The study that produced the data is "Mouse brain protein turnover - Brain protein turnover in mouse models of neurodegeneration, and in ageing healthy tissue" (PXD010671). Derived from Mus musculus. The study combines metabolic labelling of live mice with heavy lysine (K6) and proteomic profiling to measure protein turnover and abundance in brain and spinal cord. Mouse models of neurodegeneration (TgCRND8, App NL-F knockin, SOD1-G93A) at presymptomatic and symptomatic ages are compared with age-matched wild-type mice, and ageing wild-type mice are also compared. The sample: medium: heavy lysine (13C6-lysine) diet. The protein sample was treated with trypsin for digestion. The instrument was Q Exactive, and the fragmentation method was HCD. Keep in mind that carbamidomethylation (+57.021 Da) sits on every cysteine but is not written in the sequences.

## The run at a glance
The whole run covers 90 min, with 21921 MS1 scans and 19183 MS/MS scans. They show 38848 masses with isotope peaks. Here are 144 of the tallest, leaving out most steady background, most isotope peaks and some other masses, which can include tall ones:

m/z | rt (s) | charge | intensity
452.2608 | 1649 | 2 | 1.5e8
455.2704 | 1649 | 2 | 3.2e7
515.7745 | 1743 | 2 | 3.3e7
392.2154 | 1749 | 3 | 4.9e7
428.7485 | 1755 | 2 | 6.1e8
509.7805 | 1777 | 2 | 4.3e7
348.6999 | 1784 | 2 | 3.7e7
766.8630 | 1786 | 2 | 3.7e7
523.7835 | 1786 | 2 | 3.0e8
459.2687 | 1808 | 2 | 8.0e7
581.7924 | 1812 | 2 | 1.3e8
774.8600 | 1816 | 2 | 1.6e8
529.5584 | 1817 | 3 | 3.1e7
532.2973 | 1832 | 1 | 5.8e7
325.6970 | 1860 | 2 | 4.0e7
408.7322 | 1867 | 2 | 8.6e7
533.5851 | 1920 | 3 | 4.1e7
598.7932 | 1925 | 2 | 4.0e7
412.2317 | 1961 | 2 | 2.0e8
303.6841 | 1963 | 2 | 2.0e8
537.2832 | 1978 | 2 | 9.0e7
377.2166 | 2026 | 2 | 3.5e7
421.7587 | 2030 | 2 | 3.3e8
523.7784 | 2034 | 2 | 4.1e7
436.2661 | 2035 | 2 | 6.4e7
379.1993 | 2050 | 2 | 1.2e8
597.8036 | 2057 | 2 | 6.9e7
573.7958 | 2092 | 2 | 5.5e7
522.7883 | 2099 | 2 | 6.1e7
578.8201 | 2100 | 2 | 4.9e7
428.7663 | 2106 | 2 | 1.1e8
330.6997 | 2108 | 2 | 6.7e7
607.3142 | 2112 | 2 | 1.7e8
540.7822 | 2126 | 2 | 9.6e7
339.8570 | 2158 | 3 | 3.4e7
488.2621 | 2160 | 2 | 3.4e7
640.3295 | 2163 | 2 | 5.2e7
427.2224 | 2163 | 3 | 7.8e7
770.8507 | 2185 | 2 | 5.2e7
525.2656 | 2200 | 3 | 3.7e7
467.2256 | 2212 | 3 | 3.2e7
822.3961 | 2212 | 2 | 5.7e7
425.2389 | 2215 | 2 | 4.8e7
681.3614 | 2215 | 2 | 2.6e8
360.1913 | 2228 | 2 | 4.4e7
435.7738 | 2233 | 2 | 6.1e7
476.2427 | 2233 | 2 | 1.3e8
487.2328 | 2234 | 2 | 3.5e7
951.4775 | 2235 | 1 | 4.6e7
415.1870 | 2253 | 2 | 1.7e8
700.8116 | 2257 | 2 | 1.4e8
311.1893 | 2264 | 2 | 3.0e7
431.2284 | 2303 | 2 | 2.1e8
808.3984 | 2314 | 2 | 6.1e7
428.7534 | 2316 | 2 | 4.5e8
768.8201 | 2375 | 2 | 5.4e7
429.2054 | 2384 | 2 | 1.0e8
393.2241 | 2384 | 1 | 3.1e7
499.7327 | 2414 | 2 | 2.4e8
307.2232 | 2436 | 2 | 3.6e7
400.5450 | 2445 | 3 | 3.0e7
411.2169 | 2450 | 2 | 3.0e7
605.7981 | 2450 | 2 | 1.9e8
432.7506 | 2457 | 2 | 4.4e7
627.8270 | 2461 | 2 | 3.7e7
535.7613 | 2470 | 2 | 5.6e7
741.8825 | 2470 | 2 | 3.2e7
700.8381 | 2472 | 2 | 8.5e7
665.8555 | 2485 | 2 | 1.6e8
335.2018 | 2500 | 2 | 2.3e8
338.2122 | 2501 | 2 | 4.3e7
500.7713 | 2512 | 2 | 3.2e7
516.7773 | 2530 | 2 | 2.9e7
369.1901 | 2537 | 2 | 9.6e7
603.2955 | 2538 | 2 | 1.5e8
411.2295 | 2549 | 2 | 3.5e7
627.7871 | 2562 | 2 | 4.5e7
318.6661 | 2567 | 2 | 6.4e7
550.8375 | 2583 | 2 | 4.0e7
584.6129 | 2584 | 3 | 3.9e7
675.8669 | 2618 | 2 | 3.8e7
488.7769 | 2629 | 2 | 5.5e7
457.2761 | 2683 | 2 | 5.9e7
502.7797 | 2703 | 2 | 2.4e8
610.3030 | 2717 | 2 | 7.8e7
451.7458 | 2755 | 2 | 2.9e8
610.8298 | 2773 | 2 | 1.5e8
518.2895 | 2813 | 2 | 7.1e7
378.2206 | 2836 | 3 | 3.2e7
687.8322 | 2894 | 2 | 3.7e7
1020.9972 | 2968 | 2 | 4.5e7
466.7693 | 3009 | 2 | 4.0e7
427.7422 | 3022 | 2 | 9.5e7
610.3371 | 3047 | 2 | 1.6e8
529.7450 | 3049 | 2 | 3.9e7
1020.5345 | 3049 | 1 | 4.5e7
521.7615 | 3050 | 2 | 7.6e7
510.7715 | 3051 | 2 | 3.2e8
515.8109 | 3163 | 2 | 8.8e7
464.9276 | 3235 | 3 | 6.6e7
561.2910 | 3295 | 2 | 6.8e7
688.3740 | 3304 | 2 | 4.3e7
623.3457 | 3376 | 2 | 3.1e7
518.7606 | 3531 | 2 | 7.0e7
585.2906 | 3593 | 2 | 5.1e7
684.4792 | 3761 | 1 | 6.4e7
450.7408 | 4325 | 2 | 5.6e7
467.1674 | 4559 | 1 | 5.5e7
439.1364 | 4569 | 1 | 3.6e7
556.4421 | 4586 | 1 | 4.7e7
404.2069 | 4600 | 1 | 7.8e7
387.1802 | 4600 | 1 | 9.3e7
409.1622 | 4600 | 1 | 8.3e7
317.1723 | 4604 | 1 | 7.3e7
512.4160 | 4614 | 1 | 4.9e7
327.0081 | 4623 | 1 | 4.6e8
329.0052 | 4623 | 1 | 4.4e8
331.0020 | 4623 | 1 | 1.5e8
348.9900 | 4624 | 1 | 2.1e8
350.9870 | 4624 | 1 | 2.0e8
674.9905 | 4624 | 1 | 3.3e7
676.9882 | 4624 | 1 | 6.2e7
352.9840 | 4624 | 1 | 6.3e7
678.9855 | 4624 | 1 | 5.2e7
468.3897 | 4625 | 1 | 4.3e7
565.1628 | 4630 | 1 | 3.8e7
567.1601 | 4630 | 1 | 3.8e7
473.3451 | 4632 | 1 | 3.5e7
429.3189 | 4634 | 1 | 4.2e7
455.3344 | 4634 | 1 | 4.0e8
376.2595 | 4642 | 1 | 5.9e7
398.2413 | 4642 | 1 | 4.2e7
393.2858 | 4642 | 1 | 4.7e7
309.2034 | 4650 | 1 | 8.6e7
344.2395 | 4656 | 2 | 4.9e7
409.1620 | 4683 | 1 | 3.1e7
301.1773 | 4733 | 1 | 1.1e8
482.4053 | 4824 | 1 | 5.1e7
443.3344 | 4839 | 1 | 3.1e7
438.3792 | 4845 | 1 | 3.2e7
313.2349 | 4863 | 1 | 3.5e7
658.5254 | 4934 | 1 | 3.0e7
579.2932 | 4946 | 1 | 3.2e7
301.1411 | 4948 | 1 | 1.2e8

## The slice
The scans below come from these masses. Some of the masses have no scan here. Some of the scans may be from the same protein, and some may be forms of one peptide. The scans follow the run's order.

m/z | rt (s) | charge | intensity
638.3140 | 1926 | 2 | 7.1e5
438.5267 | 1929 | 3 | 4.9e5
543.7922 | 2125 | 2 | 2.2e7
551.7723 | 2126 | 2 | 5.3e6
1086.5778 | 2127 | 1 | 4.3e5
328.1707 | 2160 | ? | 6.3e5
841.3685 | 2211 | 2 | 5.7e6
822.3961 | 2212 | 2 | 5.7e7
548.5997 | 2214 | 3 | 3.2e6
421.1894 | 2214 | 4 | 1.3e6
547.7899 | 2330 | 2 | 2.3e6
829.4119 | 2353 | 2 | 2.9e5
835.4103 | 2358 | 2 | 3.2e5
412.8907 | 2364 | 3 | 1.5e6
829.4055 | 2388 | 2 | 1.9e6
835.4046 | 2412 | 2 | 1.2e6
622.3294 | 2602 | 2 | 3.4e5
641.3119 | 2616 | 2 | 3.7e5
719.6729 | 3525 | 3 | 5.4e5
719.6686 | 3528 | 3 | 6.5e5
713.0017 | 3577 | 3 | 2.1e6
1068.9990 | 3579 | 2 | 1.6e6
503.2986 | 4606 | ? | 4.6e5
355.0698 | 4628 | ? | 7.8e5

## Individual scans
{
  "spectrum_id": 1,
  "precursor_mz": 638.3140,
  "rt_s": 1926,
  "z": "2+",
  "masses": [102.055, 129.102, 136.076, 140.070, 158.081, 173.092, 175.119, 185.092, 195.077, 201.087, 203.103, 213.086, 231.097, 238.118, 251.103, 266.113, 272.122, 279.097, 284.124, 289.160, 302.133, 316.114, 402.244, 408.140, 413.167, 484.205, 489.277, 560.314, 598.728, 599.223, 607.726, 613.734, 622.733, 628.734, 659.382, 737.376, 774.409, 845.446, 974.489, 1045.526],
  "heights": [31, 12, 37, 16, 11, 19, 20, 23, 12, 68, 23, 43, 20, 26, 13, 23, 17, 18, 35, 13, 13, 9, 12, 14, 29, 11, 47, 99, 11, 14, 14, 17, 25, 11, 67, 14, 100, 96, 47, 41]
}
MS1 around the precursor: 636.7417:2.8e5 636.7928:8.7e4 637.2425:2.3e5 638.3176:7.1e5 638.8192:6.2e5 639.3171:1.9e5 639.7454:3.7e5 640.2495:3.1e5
Likeliest peptide: ETAEADVASLNR (near certain)
Protein: a variant or close relative of Tropomyosin 3, related sequence 7 (Tpm3-rs7, D3Z2H9)
Peak assignments:
* 175.119 = y1
* 289.160 = y2
* 402.244 = y3
* 489.277 = y4
* 560.314 = y5
* 659.382 = y6
* 774.409 = y7
* 845.446 = y8
* 974.489 = y9
* 1045.526 = y10
* 231.097 = b2
* 302.133 = b3
* 213.086 = b2-H2O
* 284.124 = b3-H2O
* 413.167 = b4-H2O
* 484.205 = b5-H2O
* 102.055 = a1
* 203.103 = a2
* 173.092 = int(TA)
* 201.087 = int(AE)
* 272.122 = int(AEA)
* 316.114 = int(EAD)

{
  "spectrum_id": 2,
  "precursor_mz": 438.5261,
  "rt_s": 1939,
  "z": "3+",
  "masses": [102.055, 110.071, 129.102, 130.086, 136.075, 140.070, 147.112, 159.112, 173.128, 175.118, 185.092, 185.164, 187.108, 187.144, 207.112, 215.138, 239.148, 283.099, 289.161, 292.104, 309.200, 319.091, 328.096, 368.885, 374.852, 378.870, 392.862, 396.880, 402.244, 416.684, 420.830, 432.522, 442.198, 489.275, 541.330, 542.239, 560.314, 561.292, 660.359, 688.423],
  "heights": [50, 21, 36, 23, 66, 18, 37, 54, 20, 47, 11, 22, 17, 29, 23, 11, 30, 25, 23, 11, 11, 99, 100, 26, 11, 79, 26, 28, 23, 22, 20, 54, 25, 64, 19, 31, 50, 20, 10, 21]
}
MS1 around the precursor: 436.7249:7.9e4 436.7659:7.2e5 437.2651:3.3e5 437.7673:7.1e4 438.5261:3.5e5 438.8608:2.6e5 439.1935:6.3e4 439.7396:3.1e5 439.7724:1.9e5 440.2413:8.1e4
Relative to scan 1, the neutral mass is about 37.94 Da heavier. Recurring here: that scan's y1, y2, y3, y4 and y5.
Likeliest peptide: ETAEADVASLNR, carrying a calcium ion in place of two protons (+37.947 Da) at an undetermined site (very likely)
Protein: a variant or close relative of Tropomyosin 3, related sequence 7 (Tpm3-rs7, D3Z2H9)
Peak assignments:
* 175.118 = y1
* 289.161 = y2
* 402.244 = y3
* 489.275 = y4
* 560.314 = y5
* 442.198 = y8^2+
* 542.239 = y10^2+
* 102.055 = a1
* 432.522 = prec-H2O^3+

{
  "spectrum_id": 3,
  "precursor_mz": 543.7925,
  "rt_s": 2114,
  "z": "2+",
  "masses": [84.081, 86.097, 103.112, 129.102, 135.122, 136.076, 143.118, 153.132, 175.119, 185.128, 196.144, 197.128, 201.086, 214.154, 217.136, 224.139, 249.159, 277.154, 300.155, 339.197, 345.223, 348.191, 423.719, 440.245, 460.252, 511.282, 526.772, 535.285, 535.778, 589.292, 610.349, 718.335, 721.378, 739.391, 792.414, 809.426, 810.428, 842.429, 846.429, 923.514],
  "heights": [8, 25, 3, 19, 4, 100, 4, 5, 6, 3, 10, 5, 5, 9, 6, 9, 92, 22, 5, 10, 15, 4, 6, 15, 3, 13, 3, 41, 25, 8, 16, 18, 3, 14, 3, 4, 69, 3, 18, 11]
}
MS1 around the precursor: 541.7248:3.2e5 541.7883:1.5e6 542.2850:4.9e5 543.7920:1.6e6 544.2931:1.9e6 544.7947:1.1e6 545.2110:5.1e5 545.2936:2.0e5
Likeliest peptide: YLAEVATGEK(+6.02) (near certain)
Protein: 14-3-3 protein gamma (Ywhag, P61982)
Peak assignments:
* 153.132 = y1
* 339.197 = y3
* 440.245 = y4
* 511.282 = y5
* 610.349 = y6
* 739.391 = y7
* 810.428 = y8
* 923.514 = y9
* 277.154 = b2
* 348.191 = b3
* 135.122 = y1-H2O
* 721.378 = y7-H2O
* 792.414 = y8-H2O
* 249.159 = a2
* 185.128 = int(LA)
* 201.086 = int(AE)
* 300.155 = int(AEV)
* 86.097 = imm L/I
* 136.076 = imm Y

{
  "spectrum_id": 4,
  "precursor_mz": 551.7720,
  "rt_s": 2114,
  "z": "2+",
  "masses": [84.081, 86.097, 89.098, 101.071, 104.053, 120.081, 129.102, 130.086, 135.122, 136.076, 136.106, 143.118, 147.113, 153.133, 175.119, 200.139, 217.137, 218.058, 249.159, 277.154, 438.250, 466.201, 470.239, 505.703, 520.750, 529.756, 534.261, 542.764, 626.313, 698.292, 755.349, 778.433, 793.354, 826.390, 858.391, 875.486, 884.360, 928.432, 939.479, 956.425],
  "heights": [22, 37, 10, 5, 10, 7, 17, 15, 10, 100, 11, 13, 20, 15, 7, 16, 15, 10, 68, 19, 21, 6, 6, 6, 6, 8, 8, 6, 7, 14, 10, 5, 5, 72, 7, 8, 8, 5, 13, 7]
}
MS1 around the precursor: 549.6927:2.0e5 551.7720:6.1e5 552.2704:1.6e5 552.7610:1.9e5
Compared with scan 3, the neutral mass is about 15.96 Da heavier. Recurring here: scan 3's b2. Moved by the same mass: that scan's y6 to 626.313, y7 to 755.349, y8 to 826.390, y9 to 939.479.
Likeliest peptide: YLAEVATGEK with a sodium ion in place of a proton (+21.982 Da); the site is not settled (very likely)
Protein: 14-3-3 protein gamma (Ywhag, P61982)
Peak assignments:
* 147.113 = y1
* 626.313 = y6
* 755.349 = y7
* 826.390 = y8
* 939.479 = y9
* 470.239 = y9^2+
* 277.154 = b2
* 956.425 = b9
* 129.102 = y1-H2O
* 130.086 = y1-NH3
* 249.159 = a2
* 928.432 = a9
* 542.764 = prec-H2O^2+
* 84.081 = imm K-NH3
* 86.097 = imm L/I
* 136.076 = imm Y

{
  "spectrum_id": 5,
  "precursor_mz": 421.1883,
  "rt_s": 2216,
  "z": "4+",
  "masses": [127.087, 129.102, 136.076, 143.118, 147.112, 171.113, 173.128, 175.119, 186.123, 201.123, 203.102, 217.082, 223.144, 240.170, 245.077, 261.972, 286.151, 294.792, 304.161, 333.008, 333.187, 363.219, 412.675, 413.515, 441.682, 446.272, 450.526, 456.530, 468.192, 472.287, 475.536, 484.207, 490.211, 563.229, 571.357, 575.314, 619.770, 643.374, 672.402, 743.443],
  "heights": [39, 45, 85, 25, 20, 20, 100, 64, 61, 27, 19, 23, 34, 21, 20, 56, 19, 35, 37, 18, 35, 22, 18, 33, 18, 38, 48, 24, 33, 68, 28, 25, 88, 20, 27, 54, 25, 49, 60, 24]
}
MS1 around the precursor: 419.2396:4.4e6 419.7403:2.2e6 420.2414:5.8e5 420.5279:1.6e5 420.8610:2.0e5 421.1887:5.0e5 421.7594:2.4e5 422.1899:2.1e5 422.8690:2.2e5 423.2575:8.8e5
Likeliest peptide: NVTELNEPLSNEER plus a calcium ion in place of two protons (+37.947 Da), site not determined (toss-up)
Protein: 14-3-3 protein gamma (Ywhag, P61982), if the peptide is right
Peak assignments:
* 175.119 = y1
* 304.161 = y2
* 563.229 = y9^2+
* 619.770 = y10^2+
* 286.151 = y2-H2O
* 186.123 = a2

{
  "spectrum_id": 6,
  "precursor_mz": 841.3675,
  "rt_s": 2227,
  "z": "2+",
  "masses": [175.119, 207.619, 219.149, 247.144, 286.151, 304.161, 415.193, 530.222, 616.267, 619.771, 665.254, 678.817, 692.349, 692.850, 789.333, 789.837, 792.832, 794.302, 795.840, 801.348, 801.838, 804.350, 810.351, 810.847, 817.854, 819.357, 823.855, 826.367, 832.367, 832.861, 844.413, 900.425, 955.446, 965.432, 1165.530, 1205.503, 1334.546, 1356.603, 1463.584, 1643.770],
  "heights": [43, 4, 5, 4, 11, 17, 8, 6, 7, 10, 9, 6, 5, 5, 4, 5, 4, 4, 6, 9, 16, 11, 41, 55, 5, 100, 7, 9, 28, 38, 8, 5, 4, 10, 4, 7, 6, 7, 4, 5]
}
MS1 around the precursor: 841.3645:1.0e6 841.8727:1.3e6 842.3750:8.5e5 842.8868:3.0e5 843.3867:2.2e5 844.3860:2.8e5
Likeliest peptide: NVTELNEPLSNEER, carrying a calcium ion in place of two protons (+37.947 Da) at an undetermined site (toss-up); else AGSDGESIGNCPFSQR (long shot)
Protein: 14-3-3 protein gamma (Ywhag, P61982), if the peptide is right
Peak assignments for the leading candidate:
* 175.119 = y1
* 304.161 = y2
* 844.413 = y7
* 286.151 = y2-H2O
* 415.193 = y3-H2O
* 530.222 = y4-NH3
* 616.267 = y5-H2O
* 955.446 = y8-H2O
* 832.367 = prec-H2O^2+
* 832.861 = prec-NH3^2+

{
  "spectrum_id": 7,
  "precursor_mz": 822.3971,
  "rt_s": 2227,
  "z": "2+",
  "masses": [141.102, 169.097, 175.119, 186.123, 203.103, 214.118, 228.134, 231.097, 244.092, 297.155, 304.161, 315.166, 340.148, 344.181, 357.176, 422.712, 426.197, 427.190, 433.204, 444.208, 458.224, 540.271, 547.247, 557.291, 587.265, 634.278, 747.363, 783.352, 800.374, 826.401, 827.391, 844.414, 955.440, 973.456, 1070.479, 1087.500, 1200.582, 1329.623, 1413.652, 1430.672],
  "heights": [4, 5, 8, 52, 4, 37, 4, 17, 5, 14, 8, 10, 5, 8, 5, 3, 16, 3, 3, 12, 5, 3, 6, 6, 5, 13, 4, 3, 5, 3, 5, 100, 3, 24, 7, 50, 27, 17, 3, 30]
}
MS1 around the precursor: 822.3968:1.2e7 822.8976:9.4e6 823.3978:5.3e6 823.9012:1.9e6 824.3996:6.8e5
Likeliest peptide: NVTELNEPLSNEER (near certain)
Protein: 14-3-3 protein gamma (Ywhag, P61982)
Peak assignments:
* 175.119 = y1
* 304.161 = y2
* 433.204 = y3
* 547.247 = y4
* 634.278 = y5
* 747.363 = y6
* 844.414 = y7
* 422.712 = y7^2+
* 973.456 = y8
* 1087.500 = y9
* 1200.582 = y10
* 1329.623 = y11
* 1430.672 = y12
* 214.118 = b2
* 315.166 = b3
* 444.208 = b4
* 557.291 = b5
* 800.374 = b7
* 826.401 = y7-H2O
* 827.391 = y7-NH3
* 955.440 = y8-H2O
* 1070.479 = y9-NH3
* 1413.652 = y12-NH3
* 297.155 = b3-H2O
* 426.197 = b4-H2O
* 783.352 = b7-NH3
* 186.123 = a2
* 203.103 = int(TE-CO)
* 228.134 = int(LN)
* 231.097 = int(TE)
* 244.092 = int(NE)
* 344.181 = int(TEL)
* 357.176 = int(ELN)
* 458.224 = int(TELN)

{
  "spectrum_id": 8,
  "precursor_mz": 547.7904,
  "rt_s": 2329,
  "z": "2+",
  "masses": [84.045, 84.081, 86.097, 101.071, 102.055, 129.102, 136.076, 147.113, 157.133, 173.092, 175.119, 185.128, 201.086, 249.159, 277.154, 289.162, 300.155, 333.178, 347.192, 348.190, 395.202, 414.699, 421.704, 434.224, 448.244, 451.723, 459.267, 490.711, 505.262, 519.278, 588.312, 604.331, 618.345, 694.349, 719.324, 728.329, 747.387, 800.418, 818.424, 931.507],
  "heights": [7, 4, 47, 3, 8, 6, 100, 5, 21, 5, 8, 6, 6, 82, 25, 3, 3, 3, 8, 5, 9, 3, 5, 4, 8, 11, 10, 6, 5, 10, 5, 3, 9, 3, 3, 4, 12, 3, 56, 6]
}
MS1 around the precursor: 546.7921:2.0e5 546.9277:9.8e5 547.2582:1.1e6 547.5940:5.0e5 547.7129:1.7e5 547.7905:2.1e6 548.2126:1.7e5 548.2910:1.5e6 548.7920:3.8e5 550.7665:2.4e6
Compared with scan 4, this peptide measures about 7.96 Da lighter. Recurring here: that scan's b2 and y1. Shifted by that mass: scan 4's y6 to 618.345, y7 to 747.387, y8 to 818.424, y9 to 931.507.
Likeliest peptide: YLAEVATGE(+14.02)K (likely); else YLAE(+14.02)VATGEK (long shot)
Protein: 14-3-3 protein gamma (Ywhag, P61982)
Peak assignments for the leading candidate:
* 147.113 = y1
* 347.192 = y3
* 448.244 = y4
* 519.278 = y5
* 618.345 = y6
* 747.387 = y7
* 818.424 = y8
* 931.507 = y9
* 277.154 = b2
* 348.190 = b3
* 129.102 = y1-H2O
* 800.418 = y8-H2O
* 249.159 = a2
* 157.133 = int(LA-CO)
* 173.092 = int(AT)
* 185.128 = int(LA)
* 201.086 = int(AE)
* 300.155 = int(AEV)
* 84.045 = imm E-H2O
* 84.081 = imm K-NH3
* 86.097 = imm L/I
* 102.055 = imm E
* 136.076 = imm Y

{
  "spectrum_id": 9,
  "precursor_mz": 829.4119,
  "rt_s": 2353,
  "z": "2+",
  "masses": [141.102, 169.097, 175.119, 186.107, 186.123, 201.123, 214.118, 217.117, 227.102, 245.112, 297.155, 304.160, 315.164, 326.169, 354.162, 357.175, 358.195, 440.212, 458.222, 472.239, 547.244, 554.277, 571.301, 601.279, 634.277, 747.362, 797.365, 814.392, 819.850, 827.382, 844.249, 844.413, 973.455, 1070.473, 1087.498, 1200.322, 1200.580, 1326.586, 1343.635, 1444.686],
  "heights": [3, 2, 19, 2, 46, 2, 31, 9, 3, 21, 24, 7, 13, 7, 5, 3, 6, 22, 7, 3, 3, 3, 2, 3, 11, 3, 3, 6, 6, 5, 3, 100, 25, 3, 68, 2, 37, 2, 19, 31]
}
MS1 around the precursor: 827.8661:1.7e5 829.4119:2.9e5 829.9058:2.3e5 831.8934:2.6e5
Relative to scan 7, the neutral mass is about 14.03 Da heavier. Recurring here: that scan's y2, y4, y5, y6, y7, y8, y9 and y10. Shifted by that mass: that scan's b7 to 814.392, y11 to 1343.635, y12 to 1444.686.
Likeliest peptide: NVTE(+14.02)LNEPLSNEER (very likely)
Protein: 14-3-3 protein gamma (Ywhag, P61982)
Peak assignments:
* 175.119 = y1
* 304.160 = y2
* 547.244 = y4
* 634.277 = y5
* 747.362 = y6
* 844.413 = y7
* 973.455 = y8
* 1087.498 = y9
* 1200.580 = y10
* 1343.635 = y11
* 1444.686 = y12
* 214.118 = b2
* 315.164 = b3
* 458.222 = b4
* 571.301 = b5
* 814.392 = b7
* 827.382 = y7-NH3
* 1070.473 = y9-NH3
* 297.155 = b3-H2O
* 440.212 = b4-H2O
* 554.277 = b5-NH3
* 797.365 = b7-NH3
* 186.123 = a2
* 201.123 = int(VT)
* 217.117 = int(TE(+14.02)-CO)
* 227.102 = int(EP)
* 245.112 = int(TE(+14.02))
* 357.175 = int(LNE)
* 358.195 = int(TE(+14.02)L)
* 472.239 = int(TE(+14.02)LN)

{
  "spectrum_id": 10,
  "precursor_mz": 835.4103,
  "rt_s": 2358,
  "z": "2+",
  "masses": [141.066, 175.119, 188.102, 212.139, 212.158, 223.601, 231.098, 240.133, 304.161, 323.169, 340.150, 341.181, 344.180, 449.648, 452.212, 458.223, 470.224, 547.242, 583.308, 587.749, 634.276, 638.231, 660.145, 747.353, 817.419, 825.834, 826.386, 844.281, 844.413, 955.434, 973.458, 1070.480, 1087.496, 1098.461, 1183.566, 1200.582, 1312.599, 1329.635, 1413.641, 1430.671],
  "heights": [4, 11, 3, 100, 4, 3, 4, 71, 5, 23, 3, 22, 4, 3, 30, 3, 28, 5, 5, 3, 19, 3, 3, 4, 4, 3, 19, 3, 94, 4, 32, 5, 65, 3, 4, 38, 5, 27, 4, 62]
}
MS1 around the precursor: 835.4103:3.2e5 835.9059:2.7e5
Relative to scan 7, the neutral mass is about 26.03 Da heavier. The peaks in common include that scan's y5, y6, y7, y8, y9, y10, y11 and y12. Moved by the same mass: scan 7's b4 to 470.224, b5 to 583.308, b7 to 826.386.
Likeliest peptide: (+26.02)-NVTELNEPLSNEER (very likely)
Protein: 14-3-3 protein gamma (Ywhag, P61982)
Peak assignments:
* 175.119 = y1
* 304.161 = y2
* 547.242 = y4
* 634.276 = y5
* 747.353 = y6
* 844.413 = y7
* 973.458 = y8
* 1087.496 = y9
* 1200.582 = y10
* 1329.635 = y11
* 1430.671 = y12
* 141.066 = b1
* 240.133 = b2
* 341.181 = b3
* 470.224 = b4
* 583.308 = b5
* 826.386 = b7
* 955.434 = y8-H2O
* 1070.480 = y9-NH3
* 1183.566 = y10-NH3
* 1312.599 = y11-NH3
* 1413.641 = y12-NH3
* 323.169 = b3-H2O
* 452.212 = b4-H2O
* 212.139 = a2
* 231.098 = int(TE)
* 344.180 = int(TEL)
* 458.223 = int(TELN)

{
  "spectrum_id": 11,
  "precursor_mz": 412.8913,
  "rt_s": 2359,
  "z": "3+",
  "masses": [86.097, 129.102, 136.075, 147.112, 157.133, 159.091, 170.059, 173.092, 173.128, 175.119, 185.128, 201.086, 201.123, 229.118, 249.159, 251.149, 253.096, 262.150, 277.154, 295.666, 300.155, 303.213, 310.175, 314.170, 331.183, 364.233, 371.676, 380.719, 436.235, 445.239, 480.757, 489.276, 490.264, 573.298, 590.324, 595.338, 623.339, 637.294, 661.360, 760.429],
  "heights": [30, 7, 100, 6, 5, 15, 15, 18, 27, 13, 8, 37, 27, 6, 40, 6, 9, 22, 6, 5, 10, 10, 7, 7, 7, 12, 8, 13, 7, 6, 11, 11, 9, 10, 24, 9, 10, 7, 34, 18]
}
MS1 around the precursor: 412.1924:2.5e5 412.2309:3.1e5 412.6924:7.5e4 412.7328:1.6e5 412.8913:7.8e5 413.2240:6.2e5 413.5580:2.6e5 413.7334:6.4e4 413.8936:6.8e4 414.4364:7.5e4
Compared with scan 3, the neutral mass is about 150.08 Da heavier. Recurring here: scan 3's b2. Shifted by that mass: scan 3's y1 to 303.213 (y2 here), y3 to 489.276 (y4 here), y4 to 590.324 (y5 here), y5 to 661.360 (y6 here), y6 to 760.429 (y7 here).
Likeliest peptide: YLAEVATGEKR (near certain)
Protein: 14-3-3 protein gamma (Ywhag, P61982)
Peak assignments:
* 175.119 = y1
* 303.213 = y2
* 489.276 = y4
* 590.324 = y5
* 295.666 = y5^2+
* 661.360 = y6
* 331.183 = y6^2+
* 760.429 = y7
* 380.719 = y7^2+
* 445.239 = y8^2+
* 480.757 = y9^2+
* 277.154 = b2
* 573.298 = y5-NH3
* 436.235 = y8-H2O^2+
* 249.159 = a2
* 157.133 = int(LA-CO)
* 173.092 = int(AT)
* 185.128 = int(LA)
* 201.086 = int(AE)
* 201.123 = int(EV-CO)
* 229.118 = int(EV)
* 300.155 = int(AEV)
* 314.170 = int(LAE)
* 86.097 = imm L/I
* 136.075 = imm Y

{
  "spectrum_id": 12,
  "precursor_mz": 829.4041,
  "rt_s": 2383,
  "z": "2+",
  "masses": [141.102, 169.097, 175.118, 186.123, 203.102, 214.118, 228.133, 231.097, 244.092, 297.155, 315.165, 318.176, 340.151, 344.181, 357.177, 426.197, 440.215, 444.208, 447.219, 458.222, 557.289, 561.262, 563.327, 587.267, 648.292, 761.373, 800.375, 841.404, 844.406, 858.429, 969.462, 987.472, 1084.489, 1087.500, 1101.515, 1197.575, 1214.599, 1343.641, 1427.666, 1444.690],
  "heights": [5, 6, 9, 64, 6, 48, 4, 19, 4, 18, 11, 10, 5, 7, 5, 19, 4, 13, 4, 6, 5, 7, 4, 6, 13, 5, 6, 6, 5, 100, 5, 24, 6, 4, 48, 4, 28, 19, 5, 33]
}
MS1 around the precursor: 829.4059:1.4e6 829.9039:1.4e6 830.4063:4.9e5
The same precursor as scan 9. A modification may sit on another residue here, which would move the fragments between the two sites. Shared peaks include scan 9's b2, b3, y1, y11 and y12.
Likeliest peptide: NVTELNEPLSNEE(+14.02)R (very likely)
Protein: 14-3-3 protein gamma (Ywhag, P61982)
Peak assignments:
* 175.118 = y1
* 318.176 = y2
* 447.219 = y3
* 561.262 = y4
* 648.292 = y5
* 761.373 = y6
* 858.429 = y7
* 987.472 = y8
* 1101.515 = y9
* 1214.599 = y10
* 1343.641 = y11
* 1444.690 = y12
* 214.118 = b2
* 315.165 = b3
* 444.208 = b4
* 557.289 = b5
* 800.375 = b7
* 841.404 = y7-NH3
* 969.462 = y8-H2O
* 1084.489 = y9-NH3
* 1197.575 = y10-NH3
* 1427.666 = y12-NH3
* 297.155 = b3-H2O
* 426.197 = b4-H2O
* 186.123 = a2
* 203.102 = int(TE-CO)
* 228.133 = int(LN)
* 231.097 = int(TE)
* 244.092 = int(NE)
* 344.181 = int(TEL)
* 357.177 = int(ELN)
* 458.222 = int(TELN)

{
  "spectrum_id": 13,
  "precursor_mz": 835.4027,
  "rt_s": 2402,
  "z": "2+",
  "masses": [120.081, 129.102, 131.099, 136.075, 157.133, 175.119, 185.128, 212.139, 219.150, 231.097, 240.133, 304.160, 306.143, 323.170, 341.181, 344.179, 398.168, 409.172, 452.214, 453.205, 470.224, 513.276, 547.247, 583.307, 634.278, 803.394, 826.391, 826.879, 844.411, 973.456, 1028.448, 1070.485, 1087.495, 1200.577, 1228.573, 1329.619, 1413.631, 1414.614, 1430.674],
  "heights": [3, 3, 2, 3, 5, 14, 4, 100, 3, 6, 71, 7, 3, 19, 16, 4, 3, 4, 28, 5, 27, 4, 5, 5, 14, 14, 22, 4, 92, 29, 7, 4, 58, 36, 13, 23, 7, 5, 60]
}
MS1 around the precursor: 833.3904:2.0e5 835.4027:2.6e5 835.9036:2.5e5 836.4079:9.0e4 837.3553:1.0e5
Same precursor as scan 10. Shared peaks include scan 10's y4, y5, y7, y8, y9, y10, y11 and y12.
Likeliest peptide: (+26.02)-NVTELNEPLSNEER (likely)
Protein: 14-3-3 protein gamma (Ywhag, P61982), if the peptide is right
Peak assignments:
* 175.119 = y1
* 304.160 = y2
* 547.247 = y4
* 634.278 = y5
* 844.411 = y7
* 973.456 = y8
* 1087.495 = y9
* 1200.577 = y10
* 1329.619 = y11
* 1430.674 = y12
* 240.133 = b2
* 341.181 = b3
* 470.224 = b4
* 583.307 = b5
* 826.391 = b7
* 1070.485 = y9-NH3
* 1413.631 = y12-NH3
* 323.170 = b3-H2O
* 452.214 = b4-H2O
* 212.139 = a2
* 826.879 = prec-NH3^2+
* 231.097 = int(TE)
* 344.179 = int(TEL)

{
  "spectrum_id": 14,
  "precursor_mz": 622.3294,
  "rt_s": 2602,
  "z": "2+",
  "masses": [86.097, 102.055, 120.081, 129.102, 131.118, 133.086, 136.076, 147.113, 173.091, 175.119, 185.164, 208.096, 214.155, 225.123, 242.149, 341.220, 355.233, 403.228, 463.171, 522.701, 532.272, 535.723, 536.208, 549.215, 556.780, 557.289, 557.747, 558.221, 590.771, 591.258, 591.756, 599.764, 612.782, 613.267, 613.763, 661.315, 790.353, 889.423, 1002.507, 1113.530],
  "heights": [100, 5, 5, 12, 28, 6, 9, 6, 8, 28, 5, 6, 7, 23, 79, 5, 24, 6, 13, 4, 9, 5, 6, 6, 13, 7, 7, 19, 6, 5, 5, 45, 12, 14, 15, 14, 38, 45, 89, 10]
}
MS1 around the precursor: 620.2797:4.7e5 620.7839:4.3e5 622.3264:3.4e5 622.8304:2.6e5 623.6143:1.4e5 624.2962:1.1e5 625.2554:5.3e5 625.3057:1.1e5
Likeliest peptide: IQLVEEELDR (near certain)
Protein: Tropomyosin 3, related sequence 7 (Tpm3-rs7, D3Z2H9) (or a close relative)
Peak assignments:
* 175.119 = y1
* 403.228 = y3
* 532.272 = y4
* 661.315 = y5
* 790.353 = y6
* 889.423 = y7
* 1002.507 = y8
* 242.149 = b2
* 355.233 = b3
* 1113.530 = y9-NH3
* 556.780 = y9-H2O^2+
* 225.123 = b2-NH3
* 214.155 = a2
* 341.220 = int(QLV)
* 86.097 = imm L/I
* 102.055 = imm E

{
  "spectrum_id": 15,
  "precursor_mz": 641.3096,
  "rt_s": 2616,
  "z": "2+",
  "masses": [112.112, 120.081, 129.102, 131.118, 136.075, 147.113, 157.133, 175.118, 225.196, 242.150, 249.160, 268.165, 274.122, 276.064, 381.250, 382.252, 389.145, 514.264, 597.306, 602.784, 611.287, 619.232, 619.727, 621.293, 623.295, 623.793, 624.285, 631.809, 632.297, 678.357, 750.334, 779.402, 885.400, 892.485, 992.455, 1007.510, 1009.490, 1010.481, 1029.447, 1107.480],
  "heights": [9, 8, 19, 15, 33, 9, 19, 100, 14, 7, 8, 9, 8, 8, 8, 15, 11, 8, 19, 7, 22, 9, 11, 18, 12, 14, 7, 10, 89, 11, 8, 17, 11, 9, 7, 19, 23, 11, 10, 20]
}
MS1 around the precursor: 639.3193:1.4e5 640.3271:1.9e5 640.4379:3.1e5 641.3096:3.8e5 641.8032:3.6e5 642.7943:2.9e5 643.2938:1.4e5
Likeliest peptide: IQLVEEELDR and a potassium ion in place of a proton (+37.956 Da), position not fixed by the fragments (very likely)
Protein: Tropomyosin 3, related sequence 7 (Tpm3-rs7, D3Z2H9) (or a close relative)
Peak assignments:
* 175.118 = y1
* 242.150 = b2
* 621.293 = b5
* 750.334 = b6
* 992.455 = b8
* 1107.480 = b9
* 514.264 = y4-H2O
* 632.297 = prec-H2O^2+

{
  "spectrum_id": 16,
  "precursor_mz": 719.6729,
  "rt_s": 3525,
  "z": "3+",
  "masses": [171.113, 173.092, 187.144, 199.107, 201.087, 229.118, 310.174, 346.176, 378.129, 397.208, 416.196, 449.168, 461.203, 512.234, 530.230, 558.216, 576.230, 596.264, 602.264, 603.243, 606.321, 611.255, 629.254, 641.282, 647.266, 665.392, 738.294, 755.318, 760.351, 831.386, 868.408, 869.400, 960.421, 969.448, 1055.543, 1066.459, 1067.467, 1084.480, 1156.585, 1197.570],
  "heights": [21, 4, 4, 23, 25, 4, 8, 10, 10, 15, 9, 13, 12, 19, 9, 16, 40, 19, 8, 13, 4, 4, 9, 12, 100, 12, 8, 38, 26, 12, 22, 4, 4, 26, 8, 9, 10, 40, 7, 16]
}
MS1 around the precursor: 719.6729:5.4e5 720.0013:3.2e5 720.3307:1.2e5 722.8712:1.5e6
Likeliest peptide: (+26.02)-TAFDDAIAELDTLNEDSYK (very likely)
Protein: 14-3-3 protein gamma (Ywhag, P61982)
Peak assignments:
* 310.174 = y2
* 397.208 = y3
* 512.234 = y4
* 641.282 = y5
* 755.318 = y6
* 868.408 = y7
* 969.448 = y8
* 1084.480 = y9
* 1197.570 = y10
* 199.107 = b2
* 346.176 = b3
* 461.203 = b4
* 576.230 = b5
* 647.266 = b6
* 760.351 = b7
* 831.386 = b8
* 960.421 = b9
* 738.294 = y6-NH3
* 1066.459 = y9-H2O
* 1067.467 = y9-NH3
* 558.216 = b5-H2O
* 629.254 = b6-H2O
* 171.113 = a2
* 173.092 = int(AE-CO)
* 201.087 = int(AE)
* 229.118 = int(LD)
* 378.129 = int(FDD)
* 449.168 = int(AFDD)

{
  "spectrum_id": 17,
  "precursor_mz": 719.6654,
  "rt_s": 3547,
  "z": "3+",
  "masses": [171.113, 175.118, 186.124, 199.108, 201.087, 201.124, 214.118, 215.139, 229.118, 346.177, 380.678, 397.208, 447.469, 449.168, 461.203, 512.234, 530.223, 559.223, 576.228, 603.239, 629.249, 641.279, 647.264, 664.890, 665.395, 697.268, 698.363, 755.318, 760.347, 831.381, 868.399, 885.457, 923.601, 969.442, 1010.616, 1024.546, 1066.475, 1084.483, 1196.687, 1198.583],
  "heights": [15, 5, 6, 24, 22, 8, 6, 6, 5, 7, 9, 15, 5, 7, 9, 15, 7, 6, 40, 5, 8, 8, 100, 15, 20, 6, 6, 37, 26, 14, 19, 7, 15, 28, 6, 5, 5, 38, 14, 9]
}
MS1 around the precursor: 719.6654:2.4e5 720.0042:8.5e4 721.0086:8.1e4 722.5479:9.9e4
Same precursor as scan 16 and at about the same time. The peaks in common include that scan's b8, y3, y4, y5, y6, y7, y8 and y9.
Likeliest peptide: (+26.02)-TAFDDAIAELDTLNEDSYK (very likely)
Protein: 14-3-3 protein gamma (Ywhag, P61982)
Peak assignments:
* 397.208 = y3
* 512.234 = y4
* 641.279 = y5
* 755.318 = y6
* 868.399 = y7
* 969.442 = y8
* 1084.483 = y9
* 199.108 = b2
* 346.177 = b3
* 461.203 = b4
* 576.228 = b5
* 647.264 = b6
* 760.347 = b7
* 831.381 = b8
* 1066.475 = y9-H2O
* 629.249 = b6-H2O
* 171.113 = a2
* 201.087 = int(AE)
* 201.124 = int(LD-CO)
* 215.139 = int(TL)
* 229.118 = int(LD)
* 449.168 = int(AFDD)

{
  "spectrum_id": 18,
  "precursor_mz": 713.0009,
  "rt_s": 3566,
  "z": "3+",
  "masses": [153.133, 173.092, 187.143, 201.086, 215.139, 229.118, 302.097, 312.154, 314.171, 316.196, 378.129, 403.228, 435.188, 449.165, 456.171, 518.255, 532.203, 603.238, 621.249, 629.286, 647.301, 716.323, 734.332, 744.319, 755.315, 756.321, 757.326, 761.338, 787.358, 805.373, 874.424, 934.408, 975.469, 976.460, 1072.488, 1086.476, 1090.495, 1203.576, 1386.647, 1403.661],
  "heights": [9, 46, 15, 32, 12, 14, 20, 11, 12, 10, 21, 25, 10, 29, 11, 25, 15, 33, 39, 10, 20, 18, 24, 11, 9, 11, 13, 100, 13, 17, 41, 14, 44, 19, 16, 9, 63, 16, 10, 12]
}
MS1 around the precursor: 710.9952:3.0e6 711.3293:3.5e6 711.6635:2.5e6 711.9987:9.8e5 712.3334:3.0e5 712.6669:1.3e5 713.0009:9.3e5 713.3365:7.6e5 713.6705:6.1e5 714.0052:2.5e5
Likeliest peptide: TAFDDAIAELDTLNEDSYK(+6.02) (near certain)
Protein: 14-3-3 protein gamma (Ywhag, P61982)
Peak assignments:
* 153.133 = y1
* 316.196 = y2
* 403.228 = y3
* 518.255 = y4
* 647.301 = y5
* 761.338 = y6
* 874.424 = y7
* 975.469 = y8
* 1090.495 = y9
* 1203.576 = y10
* 1403.661 = y12
* 173.092 = b2
* 435.188 = b4
* 621.249 = b6
* 734.332 = b7
* 805.373 = b8
* 934.408 = b9
* 629.286 = y5-H2O
* 744.319 = y6-NH3
* 1072.488 = y9-H2O
* 1386.647 = y12-NH3
* 532.203 = b5-H2O
* 603.238 = b6-H2O
* 716.323 = b7-H2O
* 787.358 = b8-H2O
* 187.143 = int(TL-CO)
* 201.086 = int(AE)
* 215.139 = int(TL)
* 229.118 = int(LD)
* 302.097 = int(DDA)
* 314.171 = int(IAE)
* 378.129 = int(FDD)
* 449.165 = int(AFDD)

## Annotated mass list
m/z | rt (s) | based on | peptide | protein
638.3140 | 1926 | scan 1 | ETAEADVASLNR | a variant or close relative of Tpm3-rs7
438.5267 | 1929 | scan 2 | ETAEADVASLNR, carrying a calcium ion in place of two protons (+37.947 Da) at an undetermined site | a variant or close relative of Tpm3-rs7
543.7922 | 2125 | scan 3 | YLAEVATGEK(+6.02) | Ywhag
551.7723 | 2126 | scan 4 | YLAEVATGEK plus a sodium ion in place of a proton (+21.982 Da), site not determined | Ywhag
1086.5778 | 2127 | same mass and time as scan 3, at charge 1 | YLAEVATGEK(+6.02) | Ywhag
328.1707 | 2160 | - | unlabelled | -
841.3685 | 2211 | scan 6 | NVTELNEPLSNEER with a calcium ion in place of two protons (+37.947 Da); the site is not settled (only a guess) | Ywhag, if the peptide is right
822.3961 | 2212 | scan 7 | NVTELNEPLSNEER | Ywhag
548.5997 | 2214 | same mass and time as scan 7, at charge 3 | NVTELNEPLSNEER | Ywhag
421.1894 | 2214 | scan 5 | NVTELNEPLSNEER with a calcium ion in place of two protons (+37.947 Da) (unlocalised) (only a guess) | Ywhag, if the peptide is right
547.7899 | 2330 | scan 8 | YLAEVATGE(+14.02)K (site uncertain) | Ywhag
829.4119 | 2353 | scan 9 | NVTE(+14.02)LNEPLSNEER | Ywhag
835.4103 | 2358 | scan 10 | (+26.02)-NVTELNEPLSNEER | Ywhag
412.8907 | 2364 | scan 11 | YLAEVATGEKR | Ywhag
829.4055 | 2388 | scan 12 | NVTELNEPLSNEE(+14.02)R | Ywhag
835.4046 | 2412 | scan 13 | (+26.02)-NVTELNEPLSNEER (uncertain) | Ywhag, if the peptide is right
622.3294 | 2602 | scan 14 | IQLVEEELDR | Tpm3-rs7 (or a close relative)
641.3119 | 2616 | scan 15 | IQLVEEELDR with a potassium ion in place of a proton (+37.956 Da) (unlocalised) | Tpm3-rs7 (or a close relative)
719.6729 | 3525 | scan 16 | (+26.02)-TAFDDAIAELDTLNEDSYK | Ywhag
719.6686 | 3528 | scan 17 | (+26.02)-TAFDDAIAELDTLNEDSYK | Ywhag
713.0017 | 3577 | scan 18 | TAFDDAIAELDTLNEDSYK(+6.02) | Ywhag
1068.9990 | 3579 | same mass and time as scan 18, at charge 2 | TAFDDAIAELDTLNEDSYK(+6.02) | Ywhag
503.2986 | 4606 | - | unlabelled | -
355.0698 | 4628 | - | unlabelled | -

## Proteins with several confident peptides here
- Scans 1, 2, 14 and 15: 2 peptides of Tropomyosin 3, related sequence 7 (Tpm3-rs7, D3Z2H9) or of its close relatives.
- Scans 3, 4, 7, 8, 9, 10, 11, 12, 16, 17 and 18: 4 peptides of 14-3-3 protein gamma (Ywhag, P61982). These scans cover residues 29-42, 133-143 and 199-217 of its 247 residues. Scans 5, 6 and 13 may belong here too.